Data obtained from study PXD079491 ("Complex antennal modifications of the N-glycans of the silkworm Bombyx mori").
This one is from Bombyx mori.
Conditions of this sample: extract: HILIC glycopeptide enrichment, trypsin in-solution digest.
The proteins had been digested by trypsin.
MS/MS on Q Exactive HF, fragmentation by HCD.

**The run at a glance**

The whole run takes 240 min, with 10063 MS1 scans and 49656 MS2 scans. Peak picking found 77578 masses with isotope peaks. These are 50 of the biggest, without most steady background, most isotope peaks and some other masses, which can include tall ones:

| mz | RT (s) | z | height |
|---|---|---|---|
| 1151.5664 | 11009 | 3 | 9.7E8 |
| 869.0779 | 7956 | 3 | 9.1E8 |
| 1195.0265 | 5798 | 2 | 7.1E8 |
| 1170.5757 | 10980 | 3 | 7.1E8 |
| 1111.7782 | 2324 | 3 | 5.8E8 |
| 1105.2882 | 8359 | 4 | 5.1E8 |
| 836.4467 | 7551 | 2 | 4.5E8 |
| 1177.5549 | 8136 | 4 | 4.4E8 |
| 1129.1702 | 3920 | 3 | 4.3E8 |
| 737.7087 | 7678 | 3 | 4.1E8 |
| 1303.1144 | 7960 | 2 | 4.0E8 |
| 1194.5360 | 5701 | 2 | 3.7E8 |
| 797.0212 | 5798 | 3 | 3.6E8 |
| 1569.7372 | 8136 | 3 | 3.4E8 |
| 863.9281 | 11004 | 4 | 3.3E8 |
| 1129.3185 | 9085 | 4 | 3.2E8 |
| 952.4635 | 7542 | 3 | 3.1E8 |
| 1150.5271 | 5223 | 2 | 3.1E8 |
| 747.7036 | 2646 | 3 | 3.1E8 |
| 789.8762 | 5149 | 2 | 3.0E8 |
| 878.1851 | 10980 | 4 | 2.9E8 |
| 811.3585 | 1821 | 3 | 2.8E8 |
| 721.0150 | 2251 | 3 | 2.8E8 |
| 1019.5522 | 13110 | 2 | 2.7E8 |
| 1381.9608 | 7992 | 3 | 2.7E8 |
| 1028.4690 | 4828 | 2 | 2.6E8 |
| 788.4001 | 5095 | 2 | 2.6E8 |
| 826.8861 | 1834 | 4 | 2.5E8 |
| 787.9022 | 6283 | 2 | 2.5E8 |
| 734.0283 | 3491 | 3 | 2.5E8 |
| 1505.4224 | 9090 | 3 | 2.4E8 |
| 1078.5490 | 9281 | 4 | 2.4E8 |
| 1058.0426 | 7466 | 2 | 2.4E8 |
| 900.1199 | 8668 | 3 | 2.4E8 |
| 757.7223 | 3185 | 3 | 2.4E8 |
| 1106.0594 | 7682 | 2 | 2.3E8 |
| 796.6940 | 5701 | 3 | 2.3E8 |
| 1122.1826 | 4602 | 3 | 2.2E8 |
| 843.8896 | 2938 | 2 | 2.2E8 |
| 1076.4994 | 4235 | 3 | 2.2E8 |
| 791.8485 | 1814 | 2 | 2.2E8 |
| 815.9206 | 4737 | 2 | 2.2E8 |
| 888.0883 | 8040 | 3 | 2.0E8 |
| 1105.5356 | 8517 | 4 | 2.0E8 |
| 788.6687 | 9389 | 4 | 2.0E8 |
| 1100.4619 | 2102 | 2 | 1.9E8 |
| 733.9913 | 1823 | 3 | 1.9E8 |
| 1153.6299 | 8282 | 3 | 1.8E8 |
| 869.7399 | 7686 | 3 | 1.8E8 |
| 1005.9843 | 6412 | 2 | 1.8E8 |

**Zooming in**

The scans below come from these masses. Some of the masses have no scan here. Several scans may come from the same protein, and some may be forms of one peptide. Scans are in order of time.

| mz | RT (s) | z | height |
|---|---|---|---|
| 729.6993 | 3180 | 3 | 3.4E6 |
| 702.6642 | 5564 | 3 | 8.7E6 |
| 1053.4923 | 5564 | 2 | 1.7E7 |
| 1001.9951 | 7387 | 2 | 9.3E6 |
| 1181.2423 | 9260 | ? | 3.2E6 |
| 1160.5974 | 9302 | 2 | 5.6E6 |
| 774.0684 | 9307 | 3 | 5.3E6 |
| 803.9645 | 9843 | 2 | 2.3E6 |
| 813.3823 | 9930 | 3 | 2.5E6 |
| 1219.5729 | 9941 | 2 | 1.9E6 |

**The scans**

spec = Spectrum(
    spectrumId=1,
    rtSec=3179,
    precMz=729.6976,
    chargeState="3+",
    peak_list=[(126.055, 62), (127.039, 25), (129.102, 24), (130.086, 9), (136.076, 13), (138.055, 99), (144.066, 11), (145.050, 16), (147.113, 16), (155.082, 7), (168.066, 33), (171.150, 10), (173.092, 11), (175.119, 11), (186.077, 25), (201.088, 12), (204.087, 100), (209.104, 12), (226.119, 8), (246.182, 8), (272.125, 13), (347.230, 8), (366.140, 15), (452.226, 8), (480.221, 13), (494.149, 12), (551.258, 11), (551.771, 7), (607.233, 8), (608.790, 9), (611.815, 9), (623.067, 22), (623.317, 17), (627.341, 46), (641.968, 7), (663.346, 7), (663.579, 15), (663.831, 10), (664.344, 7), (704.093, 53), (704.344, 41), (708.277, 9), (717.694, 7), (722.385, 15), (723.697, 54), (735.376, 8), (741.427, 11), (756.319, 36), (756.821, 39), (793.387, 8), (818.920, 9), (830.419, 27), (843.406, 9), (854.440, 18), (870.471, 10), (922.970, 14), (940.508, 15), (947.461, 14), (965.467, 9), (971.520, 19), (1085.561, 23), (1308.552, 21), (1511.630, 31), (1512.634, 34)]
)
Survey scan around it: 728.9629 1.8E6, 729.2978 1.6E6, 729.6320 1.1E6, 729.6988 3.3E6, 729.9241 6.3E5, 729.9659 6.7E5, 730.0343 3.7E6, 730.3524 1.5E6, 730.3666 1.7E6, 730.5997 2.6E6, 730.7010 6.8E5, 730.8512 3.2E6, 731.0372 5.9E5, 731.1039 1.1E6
Proposed peptide: EAAAHAIEATHNTEISGHTVK
How sure: 98%
From: Nucleolysin TIAR protein (692439, Q0N2S1)
Identified fragments: 147.11 [y1+] | 246.18 [y2+] | 347.23 [y3+] | 741.43 [y7+] | 870.47 [y8+] | 971.52 [y9+] | 1085.56 [y10+] | 611.82 [y11++] | 818.92 [y15++] | 854.44 [y16++] | 922.97 [y17++] | 201.09 [b2+] | 272.13 [b3+] | 480.22 [b5+] | 551.26 [b6+] | 664.34 [b7+] | 793.39 [b8+] | 965.47 [b10+] | 551.77 [b11++] | 608.79 [b12++] | 129.10 [y1-H2O+] | 130.09 [y1-NH3+] | 947.46 [b10-H2O+] | 843.41 [b17-H2O++] | 173.09 [a2+] | 452.23 [a5+] | 723.70 [p-H2O+++]

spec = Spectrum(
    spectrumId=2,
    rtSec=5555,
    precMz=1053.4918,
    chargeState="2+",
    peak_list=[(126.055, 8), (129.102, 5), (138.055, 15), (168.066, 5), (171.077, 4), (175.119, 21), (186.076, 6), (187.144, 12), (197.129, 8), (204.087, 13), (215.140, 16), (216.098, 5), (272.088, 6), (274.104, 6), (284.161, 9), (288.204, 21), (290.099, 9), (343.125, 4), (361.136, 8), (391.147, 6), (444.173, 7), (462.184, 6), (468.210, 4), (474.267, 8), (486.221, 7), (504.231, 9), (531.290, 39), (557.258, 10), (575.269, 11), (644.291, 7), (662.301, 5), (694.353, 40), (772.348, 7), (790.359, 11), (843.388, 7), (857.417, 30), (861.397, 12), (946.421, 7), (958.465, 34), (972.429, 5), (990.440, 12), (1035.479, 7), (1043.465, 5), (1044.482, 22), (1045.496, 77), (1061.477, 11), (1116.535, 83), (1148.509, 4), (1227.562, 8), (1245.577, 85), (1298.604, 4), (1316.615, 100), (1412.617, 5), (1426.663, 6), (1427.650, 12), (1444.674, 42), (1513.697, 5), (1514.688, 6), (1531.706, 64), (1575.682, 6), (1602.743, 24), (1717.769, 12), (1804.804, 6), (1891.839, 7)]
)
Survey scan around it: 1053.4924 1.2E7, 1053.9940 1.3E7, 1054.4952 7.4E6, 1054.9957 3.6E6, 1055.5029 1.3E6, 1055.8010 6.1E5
Proposed peptide: LTSSDASQAEASTYYGGELR
How sure: 99%
From: Ubiquinol-cytochrome c reductase core protein II (100127121, Q2F640)
Identified fragments: 175.12 [y1+] | 288.20 [y2+] | 474.27 [y4+] | 531.29 [y5+] | 694.35 [y6+] | 857.42 [y7+] | 958.47 [y8+] | 1045.50 [y9+] | 1116.54 [y10+] | 1245.58 [y11+] | 1316.62 [y12+] | 1444.67 [y13+] | 1531.71 [y14+] | 1602.74 [y15+] | 1717.77 [y16+] | 1804.80 [y17+] | 1891.84 [y18+] | 946.42 [y18++] | 215.14 [b2+] | 504.23 [b5+] | 575.27 [b6+] | 662.30 [b7+] | 790.36 [b8+] | 861.40 [b9+] | 990.44 [b10+] | 1061.48 [b11+] | 1148.51 [b12+] | 1412.62 [b14+] | 1575.68 [b15+] | 1227.56 [y11-H2O+] | 1298.60 [y12-H2O+] | 1426.66 [y13-H2O+] | 1427.65 [y13-NH3+] | 1513.70 [y14-H2O+] | 1514.69 [y14-NH3+] | 197.13 [b2-H2O+] | 284.16 [b3-H2O+] | 486.22 [b5-H2O+] | 557.26 [b6-H2O+] | 644.29 [b7-H2O+] | 772.35 [b8-H2O+] | 843.39 [b9-H2O+] | 972.43 [b10-H2O+] | 1043.47 [b11-H2O+] | 187.14 [a2+] | 1044.48 [p-H2O++] | 216.10 [int. SQ] | 272.09 [int. SSD-H2O] | 274.10 [int. SDA] | 290.10 [int. SSD] | 361.14 [int. SSDA] | 391.15 [int. TSSD]

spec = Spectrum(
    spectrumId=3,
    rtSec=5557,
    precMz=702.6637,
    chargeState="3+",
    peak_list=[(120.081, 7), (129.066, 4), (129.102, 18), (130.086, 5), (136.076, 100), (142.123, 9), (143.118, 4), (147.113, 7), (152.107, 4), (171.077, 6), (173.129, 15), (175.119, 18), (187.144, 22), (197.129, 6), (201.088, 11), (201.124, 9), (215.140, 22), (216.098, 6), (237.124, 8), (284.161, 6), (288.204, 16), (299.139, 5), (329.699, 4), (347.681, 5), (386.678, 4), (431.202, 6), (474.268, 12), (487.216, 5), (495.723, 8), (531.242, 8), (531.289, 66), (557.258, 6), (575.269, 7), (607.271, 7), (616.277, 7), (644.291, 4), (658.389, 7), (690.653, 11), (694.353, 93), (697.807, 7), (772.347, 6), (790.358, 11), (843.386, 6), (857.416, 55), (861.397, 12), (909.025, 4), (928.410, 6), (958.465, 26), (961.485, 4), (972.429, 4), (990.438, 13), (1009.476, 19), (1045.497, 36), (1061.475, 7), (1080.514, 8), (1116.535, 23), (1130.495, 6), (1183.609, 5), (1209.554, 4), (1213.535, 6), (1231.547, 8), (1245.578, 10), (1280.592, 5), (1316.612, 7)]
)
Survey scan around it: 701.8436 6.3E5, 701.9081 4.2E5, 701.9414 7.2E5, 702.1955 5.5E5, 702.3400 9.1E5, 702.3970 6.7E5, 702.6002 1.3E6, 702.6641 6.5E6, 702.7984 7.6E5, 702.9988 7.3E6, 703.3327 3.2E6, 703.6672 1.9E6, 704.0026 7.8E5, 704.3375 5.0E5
Same neutral mass as scan 2, in a different charge state and at about the same time. Shared peaks include that scan's y5+, y6+, y7+, y8+, y9+, y10+, y11+ and y12+.
Proposed peptide: LTSSDASQAEASTYYGGELR
How sure: 99%
From: Ubiquinol-cytochrome c reductase core protein II (100127121, Q2F640)
Identified fragments: 175.12 [y1+] | 288.20 [y2+] | 474.27 [y4+] | 531.29 [y5+] | 694.35 [y6+] | 347.68 [y6++] | 857.42 [y7+] | 958.47 [y8+] | 1045.50 [y9+] | 1116.54 [y10+] | 1245.58 [y11+] | 1316.61 [y12+] | 215.14 [b2+] | 575.27 [b6+] | 790.36 [b8+] | 861.40 [b9+] | 990.44 [b10+] | 1061.48 [b11+] | 197.13 [b2-H2O+] | 284.16 [b3-H2O+] | 557.26 [b6-H2O+] | 644.29 [b7-H2O+] | 772.35 [b8-H2O+] | 843.39 [b9-H2O+] | 972.43 [b10-H2O+] | 1130.50 [b12-H2O+] | 1231.55 [b13-H2O+] | 187.14 [a2+] | 201.09 [int. AE] | 216.10 [int. SQ] | 136.08 [imm Y]

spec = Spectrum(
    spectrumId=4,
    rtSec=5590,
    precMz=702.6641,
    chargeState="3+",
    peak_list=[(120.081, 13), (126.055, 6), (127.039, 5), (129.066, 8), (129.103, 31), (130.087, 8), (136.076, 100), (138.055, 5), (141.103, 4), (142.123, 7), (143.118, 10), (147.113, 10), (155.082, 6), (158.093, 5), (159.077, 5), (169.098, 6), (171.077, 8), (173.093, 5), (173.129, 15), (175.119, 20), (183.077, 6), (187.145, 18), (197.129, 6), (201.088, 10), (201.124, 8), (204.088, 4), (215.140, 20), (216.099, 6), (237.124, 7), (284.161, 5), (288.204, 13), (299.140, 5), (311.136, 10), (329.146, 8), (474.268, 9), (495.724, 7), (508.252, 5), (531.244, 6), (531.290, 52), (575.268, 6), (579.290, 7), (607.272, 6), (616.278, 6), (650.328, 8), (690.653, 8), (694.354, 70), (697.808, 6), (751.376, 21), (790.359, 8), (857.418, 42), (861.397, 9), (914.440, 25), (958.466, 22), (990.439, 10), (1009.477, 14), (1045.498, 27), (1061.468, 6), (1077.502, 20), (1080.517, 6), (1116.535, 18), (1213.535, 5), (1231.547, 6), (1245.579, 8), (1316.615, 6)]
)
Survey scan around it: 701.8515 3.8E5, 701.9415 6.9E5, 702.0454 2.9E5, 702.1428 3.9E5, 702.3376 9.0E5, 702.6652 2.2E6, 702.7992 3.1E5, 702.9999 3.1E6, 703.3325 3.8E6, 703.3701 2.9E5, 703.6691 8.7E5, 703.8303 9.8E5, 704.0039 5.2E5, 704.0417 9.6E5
Same precursor as scan 3. Shared peaks include scan 3's y5+, y6+, y7+, y8+, y9+, y10+, y11+ and y12+.
Proposed peptide: LTSSDASQAEASTYYGGELR
How sure: 99%
From: Ubiquinol-cytochrome c reductase core protein II (100127121, Q2F640)
Identified fragments: 175.12 [y1+] | 288.20 [y2+] | 474.27 [y4+] | 531.29 [y5+] | 694.35 [y6+] | 857.42 [y7+] | 958.47 [y8+] | 1045.50 [y9+] | 1116.54 [y10+] | 1245.58 [y11+] | 1316.62 [y12+] | 215.14 [b2+] | 575.27 [b6+] | 790.36 [b8+] | 861.40 [b9+] | 990.44 [b10+] | 1061.47 [b11+] | 158.09 [y1-NH3+] | 197.13 [b2-H2O+] | 284.16 [b3-H2O+] | 1231.55 [b13-H2O+] | 187.15 [a2+] | 159.08 [int. AS] | 173.09 [int. AE-CO] | 183.08 [int. AE-H2O] | 201.09 [int. AE] | 216.10 [int. SQ] | 311.14 [int. QAE-H2O] | 329.15 [int. QAE] | 136.08 [imm Y]

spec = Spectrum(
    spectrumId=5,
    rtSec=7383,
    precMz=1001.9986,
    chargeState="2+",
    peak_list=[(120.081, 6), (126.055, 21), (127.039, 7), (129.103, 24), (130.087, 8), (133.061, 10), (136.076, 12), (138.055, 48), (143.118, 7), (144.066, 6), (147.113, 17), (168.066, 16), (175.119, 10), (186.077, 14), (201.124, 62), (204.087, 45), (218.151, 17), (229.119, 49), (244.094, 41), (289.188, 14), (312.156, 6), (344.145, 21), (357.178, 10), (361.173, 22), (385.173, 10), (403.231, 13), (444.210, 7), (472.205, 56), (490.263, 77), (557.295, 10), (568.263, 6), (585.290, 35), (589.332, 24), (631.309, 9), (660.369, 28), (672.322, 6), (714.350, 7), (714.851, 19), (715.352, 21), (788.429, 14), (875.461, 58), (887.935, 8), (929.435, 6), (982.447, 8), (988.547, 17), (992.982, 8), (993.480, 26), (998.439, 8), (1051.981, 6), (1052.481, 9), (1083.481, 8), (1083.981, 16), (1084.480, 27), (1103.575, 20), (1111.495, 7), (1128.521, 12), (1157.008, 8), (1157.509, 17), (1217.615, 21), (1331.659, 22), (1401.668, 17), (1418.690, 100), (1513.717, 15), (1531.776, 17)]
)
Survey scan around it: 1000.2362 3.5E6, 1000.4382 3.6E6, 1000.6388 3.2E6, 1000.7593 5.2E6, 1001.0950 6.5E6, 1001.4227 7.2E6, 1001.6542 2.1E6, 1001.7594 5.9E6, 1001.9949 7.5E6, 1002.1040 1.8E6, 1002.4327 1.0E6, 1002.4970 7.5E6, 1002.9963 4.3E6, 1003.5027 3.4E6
Proposed peptide: DIDQISNNDISQAVSNAAK
How sure: 99%
From: Ubiquinol-cytochrome c reductase core protein II (100127121, Q2F640)
Identified fragments: 147.11 [y1+] | 218.15 [y2+] | 289.19 [y3+] | 403.23 [y4+] | 490.26 [y5+] | 589.33 [y6+] | 660.37 [y7+] | 788.43 [y8+] | 875.46 [y9+] | 988.55 [y10+] | 1103.58 [y11+] | 1217.62 [y12+] | 1331.66 [y13+] | 1418.69 [y14+] | 1531.78 [y15+] | 887.94 [y17++] | 229.12 [b2+] | 344.15 [b3+] | 472.21 [b4+] | 585.29 [b5+] | 672.32 [b6+] | 1128.52 [b10+] | 1513.72 [b14+] | 129.10 [y1-H2O+] | 130.09 [y1-NH3+] | 1401.67 [y14-NH3+] | 568.26 [b5-NH3+] | 1111.50 [b10-NH3+] | 201.12 [a2+] | 444.21 [a4+] | 557.30 [a5+] | 992.98 [p-H2O++] | 993.48 [p-NH3++] | 244.09 [int. DQ] | 357.18 [int. IDQ]

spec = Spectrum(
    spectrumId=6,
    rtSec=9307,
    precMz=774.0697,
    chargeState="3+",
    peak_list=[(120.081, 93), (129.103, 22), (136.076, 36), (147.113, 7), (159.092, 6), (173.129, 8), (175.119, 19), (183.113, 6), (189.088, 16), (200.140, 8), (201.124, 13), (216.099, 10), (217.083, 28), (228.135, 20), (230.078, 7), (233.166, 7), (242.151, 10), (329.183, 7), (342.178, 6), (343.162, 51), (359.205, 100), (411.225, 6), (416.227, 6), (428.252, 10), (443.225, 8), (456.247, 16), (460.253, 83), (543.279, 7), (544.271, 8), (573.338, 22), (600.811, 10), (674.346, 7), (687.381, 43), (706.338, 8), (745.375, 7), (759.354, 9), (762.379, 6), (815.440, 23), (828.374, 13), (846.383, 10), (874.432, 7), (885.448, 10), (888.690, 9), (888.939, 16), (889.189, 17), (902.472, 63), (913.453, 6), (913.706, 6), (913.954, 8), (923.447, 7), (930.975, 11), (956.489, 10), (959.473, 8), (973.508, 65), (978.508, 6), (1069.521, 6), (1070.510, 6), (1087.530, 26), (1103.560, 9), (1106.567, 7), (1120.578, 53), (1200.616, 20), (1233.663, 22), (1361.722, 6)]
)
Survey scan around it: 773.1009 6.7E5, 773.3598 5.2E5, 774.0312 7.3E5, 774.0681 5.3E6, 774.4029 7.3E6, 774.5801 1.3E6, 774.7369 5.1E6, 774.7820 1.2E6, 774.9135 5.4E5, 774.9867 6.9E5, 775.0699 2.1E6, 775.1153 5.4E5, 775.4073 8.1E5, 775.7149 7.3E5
Proposed peptide: INDISSESLQLFASQNITPSR
How sure: 99%
From: Ubiquinol-cytochrome c reductase core protein II (100127121, Q2F640)
Identified fragments: 175.12 [y1+] | 359.21 [y3+] | 460.25 [y4+] | 573.34 [y5+] | 687.38 [y6+] | 815.44 [y7+] | 902.47 [y8+] | 973.51 [y9+] | 1120.58 [y10+] | 1233.66 [y11+] | 1361.72 [y12+] | 228.14 [b2+] | 343.16 [b3+] | 456.25 [b4+] | 543.28 [b5+] | 759.35 [b7+] | 846.38 [b8+] | 959.47 [b9+] | 1087.53 [b10+] | 1200.62 [b11+] | 342.18 [y3-NH3+] | 443.23 [y4-NH3+] | 885.45 [y8-NH3+] | 956.49 [y9-NH3+] | 1103.56 [y10-NH3+] | 828.37 [b8-H2O+] | 1069.52 [b10-H2O+] | 1070.51 [b10-NH3+] | 200.14 [a2+] | 428.25 [a4+] | 173.13 [int. IS-CO] | 183.11 [int. IS-H2O] | 189.09 [int. SE-CO] | 201.12 [int. IS] | 216.10 [int. SQ] | 217.08 [int. SE] | 230.08 [int. ND] | 242.15 [int. LQ] | 329.18 [int. SLQ] | 120.08 [imm F]

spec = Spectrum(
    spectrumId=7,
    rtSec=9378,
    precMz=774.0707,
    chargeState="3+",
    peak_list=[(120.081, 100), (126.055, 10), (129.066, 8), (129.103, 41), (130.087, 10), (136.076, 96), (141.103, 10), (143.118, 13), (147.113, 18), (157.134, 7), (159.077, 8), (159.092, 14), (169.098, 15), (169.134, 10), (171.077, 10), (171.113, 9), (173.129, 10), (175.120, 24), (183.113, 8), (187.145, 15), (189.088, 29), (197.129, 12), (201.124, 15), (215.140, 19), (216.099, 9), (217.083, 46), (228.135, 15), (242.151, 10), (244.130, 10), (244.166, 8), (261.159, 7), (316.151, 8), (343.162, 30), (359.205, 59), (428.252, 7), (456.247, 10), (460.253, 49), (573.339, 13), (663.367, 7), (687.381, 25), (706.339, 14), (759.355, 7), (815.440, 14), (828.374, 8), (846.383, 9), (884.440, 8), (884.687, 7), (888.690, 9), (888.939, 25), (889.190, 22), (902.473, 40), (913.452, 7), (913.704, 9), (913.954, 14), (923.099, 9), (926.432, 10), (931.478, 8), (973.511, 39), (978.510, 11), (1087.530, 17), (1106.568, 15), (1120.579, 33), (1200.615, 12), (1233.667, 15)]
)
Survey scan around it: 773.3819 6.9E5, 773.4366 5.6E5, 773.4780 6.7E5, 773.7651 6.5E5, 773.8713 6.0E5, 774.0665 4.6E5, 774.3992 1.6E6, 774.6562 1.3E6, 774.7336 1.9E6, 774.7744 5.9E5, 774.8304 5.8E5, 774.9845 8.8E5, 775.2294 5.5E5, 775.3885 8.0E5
Same precursor as scan 6. Shared peaks include scan 6's y4+, y5+, y6+, y7+, y8+, y9+, y10+ and y11+.
Proposed peptide: INDISSESLQLFASQNITPSR
How sure: 99%
From: Ubiquinol-cytochrome c reductase core protein II (100127121, Q2F640)
Identified fragments: 175.12 [y1+] | 359.21 [y3+] | 460.25 [y4+] | 573.34 [y5+] | 687.38 [y6+] | 815.44 [y7+] | 902.47 [y8+] | 973.51 [y9+] | 1120.58 [y10+] | 1233.67 [y11+] | 228.14 [b2+] | 343.16 [b3+] | 456.25 [b4+] | 759.36 [b7+] | 846.38 [b8+] | 1087.53 [b10+] | 1200.62 [b11+] | 828.37 [b8-H2O+] | 428.25 [a4+] | 159.08 [int. AS] | 173.13 [int. IS-CO] | 183.11 [int. IS-H2O] | 187.15 [int. IT-CO] | 189.09 [int. SE-CO] | 197.13 [int. IT-H2O] | 201.12 [int. IS] | 215.14 [int. IT] | 216.10 [int. SQ] | 217.08 [int. SE] | 242.15 [int. LQ] | 261.16 [int. LF] | 316.15 [int. DIS] | 120.08 [imm F]

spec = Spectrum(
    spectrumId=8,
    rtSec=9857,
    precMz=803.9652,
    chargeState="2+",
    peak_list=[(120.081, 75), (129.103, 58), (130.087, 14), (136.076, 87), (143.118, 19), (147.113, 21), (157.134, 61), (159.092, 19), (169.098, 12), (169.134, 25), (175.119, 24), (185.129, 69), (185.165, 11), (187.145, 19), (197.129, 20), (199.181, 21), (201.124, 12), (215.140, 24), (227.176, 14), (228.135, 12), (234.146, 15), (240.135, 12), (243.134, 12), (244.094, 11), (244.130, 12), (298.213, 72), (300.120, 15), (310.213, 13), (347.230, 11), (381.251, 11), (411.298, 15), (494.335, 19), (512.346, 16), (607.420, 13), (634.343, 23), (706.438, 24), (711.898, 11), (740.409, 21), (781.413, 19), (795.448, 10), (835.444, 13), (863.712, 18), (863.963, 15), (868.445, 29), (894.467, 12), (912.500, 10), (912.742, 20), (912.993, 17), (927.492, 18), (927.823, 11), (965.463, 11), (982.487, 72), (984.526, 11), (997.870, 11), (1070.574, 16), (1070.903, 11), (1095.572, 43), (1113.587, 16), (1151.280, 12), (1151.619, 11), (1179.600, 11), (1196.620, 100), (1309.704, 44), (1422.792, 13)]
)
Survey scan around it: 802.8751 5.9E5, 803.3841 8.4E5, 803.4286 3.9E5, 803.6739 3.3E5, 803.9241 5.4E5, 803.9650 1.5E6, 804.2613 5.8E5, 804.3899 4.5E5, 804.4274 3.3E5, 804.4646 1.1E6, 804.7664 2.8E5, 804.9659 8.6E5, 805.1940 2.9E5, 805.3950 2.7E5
Proposed peptide: AIIITINSFGTELSK
How sure: 99%
From: V-type proton ATPase subunit (732966, Q1HPX1)
Identified fragments: 147.11 [y1+] | 234.15 [y2+] | 347.23 [y3+] | 634.34 [y6+] | 781.41 [y7+] | 868.45 [y8+] | 982.49 [y9+] | 1095.57 [y10+] | 1196.62 [y11+] | 1309.70 [y12+] | 1422.79 [y13+] | 711.90 [y13++] | 185.13 [b2+] | 298.21 [b3+] | 411.30 [b4+] | 512.35 [b5+] | 129.10 [y1-H2O+] | 130.09 [y1-NH3+] | 965.46 [y9-NH3+] | 1179.60 [y11-NH3+] | 494.34 [b5-H2O+] | 607.42 [b6-H2O+] | 157.13 [a2+] | 795.45 [p-NH3++] | 187.15 [int. IT-CO] | 197.13 [int. IT-H2O] | 199.18 [int. II-CO] | 201.12 [int. LS] | 215.14 [int. IT] | 227.18 [int. II] | 228.14 [int. IN] | 243.13 [int. EL] | 120.08 [imm F]

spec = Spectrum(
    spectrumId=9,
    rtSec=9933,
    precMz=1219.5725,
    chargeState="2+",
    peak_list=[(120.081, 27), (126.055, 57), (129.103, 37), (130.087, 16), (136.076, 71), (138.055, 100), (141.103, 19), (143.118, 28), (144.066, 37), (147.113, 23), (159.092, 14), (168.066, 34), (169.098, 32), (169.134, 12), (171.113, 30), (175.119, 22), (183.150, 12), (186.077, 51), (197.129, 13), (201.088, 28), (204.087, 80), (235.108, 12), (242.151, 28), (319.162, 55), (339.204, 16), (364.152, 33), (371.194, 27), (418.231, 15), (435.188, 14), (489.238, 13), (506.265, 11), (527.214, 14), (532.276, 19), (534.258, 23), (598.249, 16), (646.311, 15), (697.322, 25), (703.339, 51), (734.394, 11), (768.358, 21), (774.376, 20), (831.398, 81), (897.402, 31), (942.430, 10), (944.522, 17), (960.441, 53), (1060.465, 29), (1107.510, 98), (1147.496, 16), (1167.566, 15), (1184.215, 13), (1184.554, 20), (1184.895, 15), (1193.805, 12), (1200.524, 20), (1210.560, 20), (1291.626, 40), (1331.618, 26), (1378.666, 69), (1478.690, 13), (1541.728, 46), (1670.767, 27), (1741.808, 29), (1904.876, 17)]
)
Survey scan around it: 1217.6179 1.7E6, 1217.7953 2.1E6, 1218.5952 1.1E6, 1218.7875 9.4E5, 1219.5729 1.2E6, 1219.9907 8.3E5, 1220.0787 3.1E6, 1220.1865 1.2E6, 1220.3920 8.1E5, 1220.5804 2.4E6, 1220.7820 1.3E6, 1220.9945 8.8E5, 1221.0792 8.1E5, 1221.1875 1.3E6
Proposed peptide: AVAEYYAEYSALFEGAGNNVGDK
How sure: 99%
From: V-type proton ATPase subunit (732966, Q1HPX1)
Identified fragments: 147.11 [y1+] | 319.16 [y3+] | 418.23 [y4+] | 532.28 [y5+] | 646.31 [y6+] | 703.34 [y7+] | 774.38 [y8+] | 831.40 [y9+] | 960.44 [y10+] | 1107.51 [y11+] | 1291.63 [y13+] | 1378.67 [y14+] | 1541.73 [y15+] | 1670.77 [y16+] | 1741.81 [y17+] | 1904.88 [y18+] | 171.11 [b2+] | 242.15 [b3+] | 371.19 [b4+] | 534.26 [b5+] | 697.32 [b6+] | 768.36 [b7+] | 897.40 [b8+] | 1060.47 [b9+] | 1147.50 [b10+] | 1331.62 [b12+] | 1478.69 [b13+] | 129.10 [y1-H2O+] | 130.09 [y1-NH3+] | 942.43 [y10-H2O+] | 1200.52 [b11-H2O+] | 143.12 [a2+] | 506.27 [a5+] | 1210.56 [p-H2O++] | 201.09 [int. AE] | 235.11 [int. YA] | 364.15 [int. AEY] | 527.21 [int. AEYY] | 120.08 [imm F] | 136.08 [imm Y]

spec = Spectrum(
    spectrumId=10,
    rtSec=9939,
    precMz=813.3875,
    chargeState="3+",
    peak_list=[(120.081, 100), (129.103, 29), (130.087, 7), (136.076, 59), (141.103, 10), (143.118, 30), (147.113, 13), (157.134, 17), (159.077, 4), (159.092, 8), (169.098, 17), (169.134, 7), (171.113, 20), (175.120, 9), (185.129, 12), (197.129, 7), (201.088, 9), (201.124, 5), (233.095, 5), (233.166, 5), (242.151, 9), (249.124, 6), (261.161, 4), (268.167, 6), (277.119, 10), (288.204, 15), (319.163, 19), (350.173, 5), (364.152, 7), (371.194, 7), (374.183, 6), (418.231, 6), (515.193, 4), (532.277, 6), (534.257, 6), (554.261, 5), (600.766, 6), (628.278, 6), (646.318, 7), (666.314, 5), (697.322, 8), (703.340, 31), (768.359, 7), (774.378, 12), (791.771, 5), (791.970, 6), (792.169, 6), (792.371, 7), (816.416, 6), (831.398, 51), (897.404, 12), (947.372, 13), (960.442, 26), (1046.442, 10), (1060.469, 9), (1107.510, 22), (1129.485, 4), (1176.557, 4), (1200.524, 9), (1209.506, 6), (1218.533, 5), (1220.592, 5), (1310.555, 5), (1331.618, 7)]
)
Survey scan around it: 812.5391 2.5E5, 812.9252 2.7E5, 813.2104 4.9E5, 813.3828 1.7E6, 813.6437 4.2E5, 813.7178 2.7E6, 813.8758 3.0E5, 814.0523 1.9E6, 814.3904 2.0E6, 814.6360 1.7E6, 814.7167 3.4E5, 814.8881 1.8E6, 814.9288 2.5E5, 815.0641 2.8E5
The same neutral mass as scan 9, in a different charge state and at about the same time. Recurring here: scan 9's y4+, y5+, y6+, y7+, y8+, y9+, y10+ and y11+.
Proposed peptide: AVAEYYAEYSALFEGAGNNVGDK
How sure: 99%
From: V-type proton ATPase subunit (732966, Q1HPX1)
Identified fragments: 147.11 [y1+] | 319.16 [y3+] | 418.23 [y4+] | 532.28 [y5+] | 646.32 [y6+] | 703.34 [y7+] | 774.38 [y8+] | 831.40 [y9+] | 960.44 [y10+] | 1107.51 [y11+] | 554.26 [y11++] | 1220.59 [y12+] | 171.11 [b2+] | 242.15 [b3+] | 371.19 [b4+] | 534.26 [b5+] | 697.32 [b6+] | 768.36 [b7+] | 897.40 [b8+] | 1060.47 [b9+] | 1218.53 [b11+] | 1331.62 [b12+] | 129.10 [y1-H2O+] | 130.09 [y1-NH3+] | 1129.49 [b10-H2O+] | 1200.52 [b11-H2O+] | 143.12 [a2+] | 157.13 [int. AL-CO] | 159.08 [int. SA] | 185.13 [int. AL] | 201.09 [int. AE] | 233.17 [int. LF-CO] | 249.12 [int. FE-CO] | 261.16 [int. LF] | 277.12 [int. FE] | 364.15 [int. AEY] | 120.08 [imm F] | 136.08 [imm Y]

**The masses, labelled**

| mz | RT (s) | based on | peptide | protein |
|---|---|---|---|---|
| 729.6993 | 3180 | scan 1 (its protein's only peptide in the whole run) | EAAAHAIEATHNTEISGHTVK | Nucleolysin TIAR protein (Q0N2S1) (rests on one peptide) |
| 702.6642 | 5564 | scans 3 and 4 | LTSSDASQAEASTYYGGELR | Ubiquinol-cytochrome c reductase core protein II (Q2F640) |
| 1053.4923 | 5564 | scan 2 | LTSSDASQAEASTYYGGELR | Ubiquinol-cytochrome c reductase core protein II (Q2F640) |
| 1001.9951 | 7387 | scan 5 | DIDQISNNDISQAVSNAAK | Ubiquinol-cytochrome c reductase core protein II (Q2F640) |
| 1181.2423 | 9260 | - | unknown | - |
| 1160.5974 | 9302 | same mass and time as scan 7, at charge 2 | INDISSESLQLFASQNITPSR | Ubiquinol-cytochrome c reductase core protein II (Q2F640) |
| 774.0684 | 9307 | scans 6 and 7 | INDISSESLQLFASQNITPSR | Ubiquinol-cytochrome c reductase core protein II (Q2F640) |
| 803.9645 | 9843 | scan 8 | AIIITINSFGTELSK | V-type proton ATPase subunit (Q1HPX1) |
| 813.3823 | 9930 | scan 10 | AVAEYYAEYSALFEGAGNNVGDK | V-type proton ATPase subunit (Q1HPX1) |
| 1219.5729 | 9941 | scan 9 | AVAEYYAEYSALFEGAGNNVGDK | V-type proton ATPase subunit (Q1HPX1) |

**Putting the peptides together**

- Scans 2, 3, 4, 5, 6 and 7: 3 peptides of Ubiquinol-cytochrome c reductase core protein II (100127121, Q2F640). These scans cover residues 189-209, 231-250 and 399-417 of its 437 residues.
- Scans 8, 9 and 10: 2 peptides of V-type proton ATPase subunit (732966, Q1HPX1). These scans cover residues 217-231 and 263-285 of its 348 residues.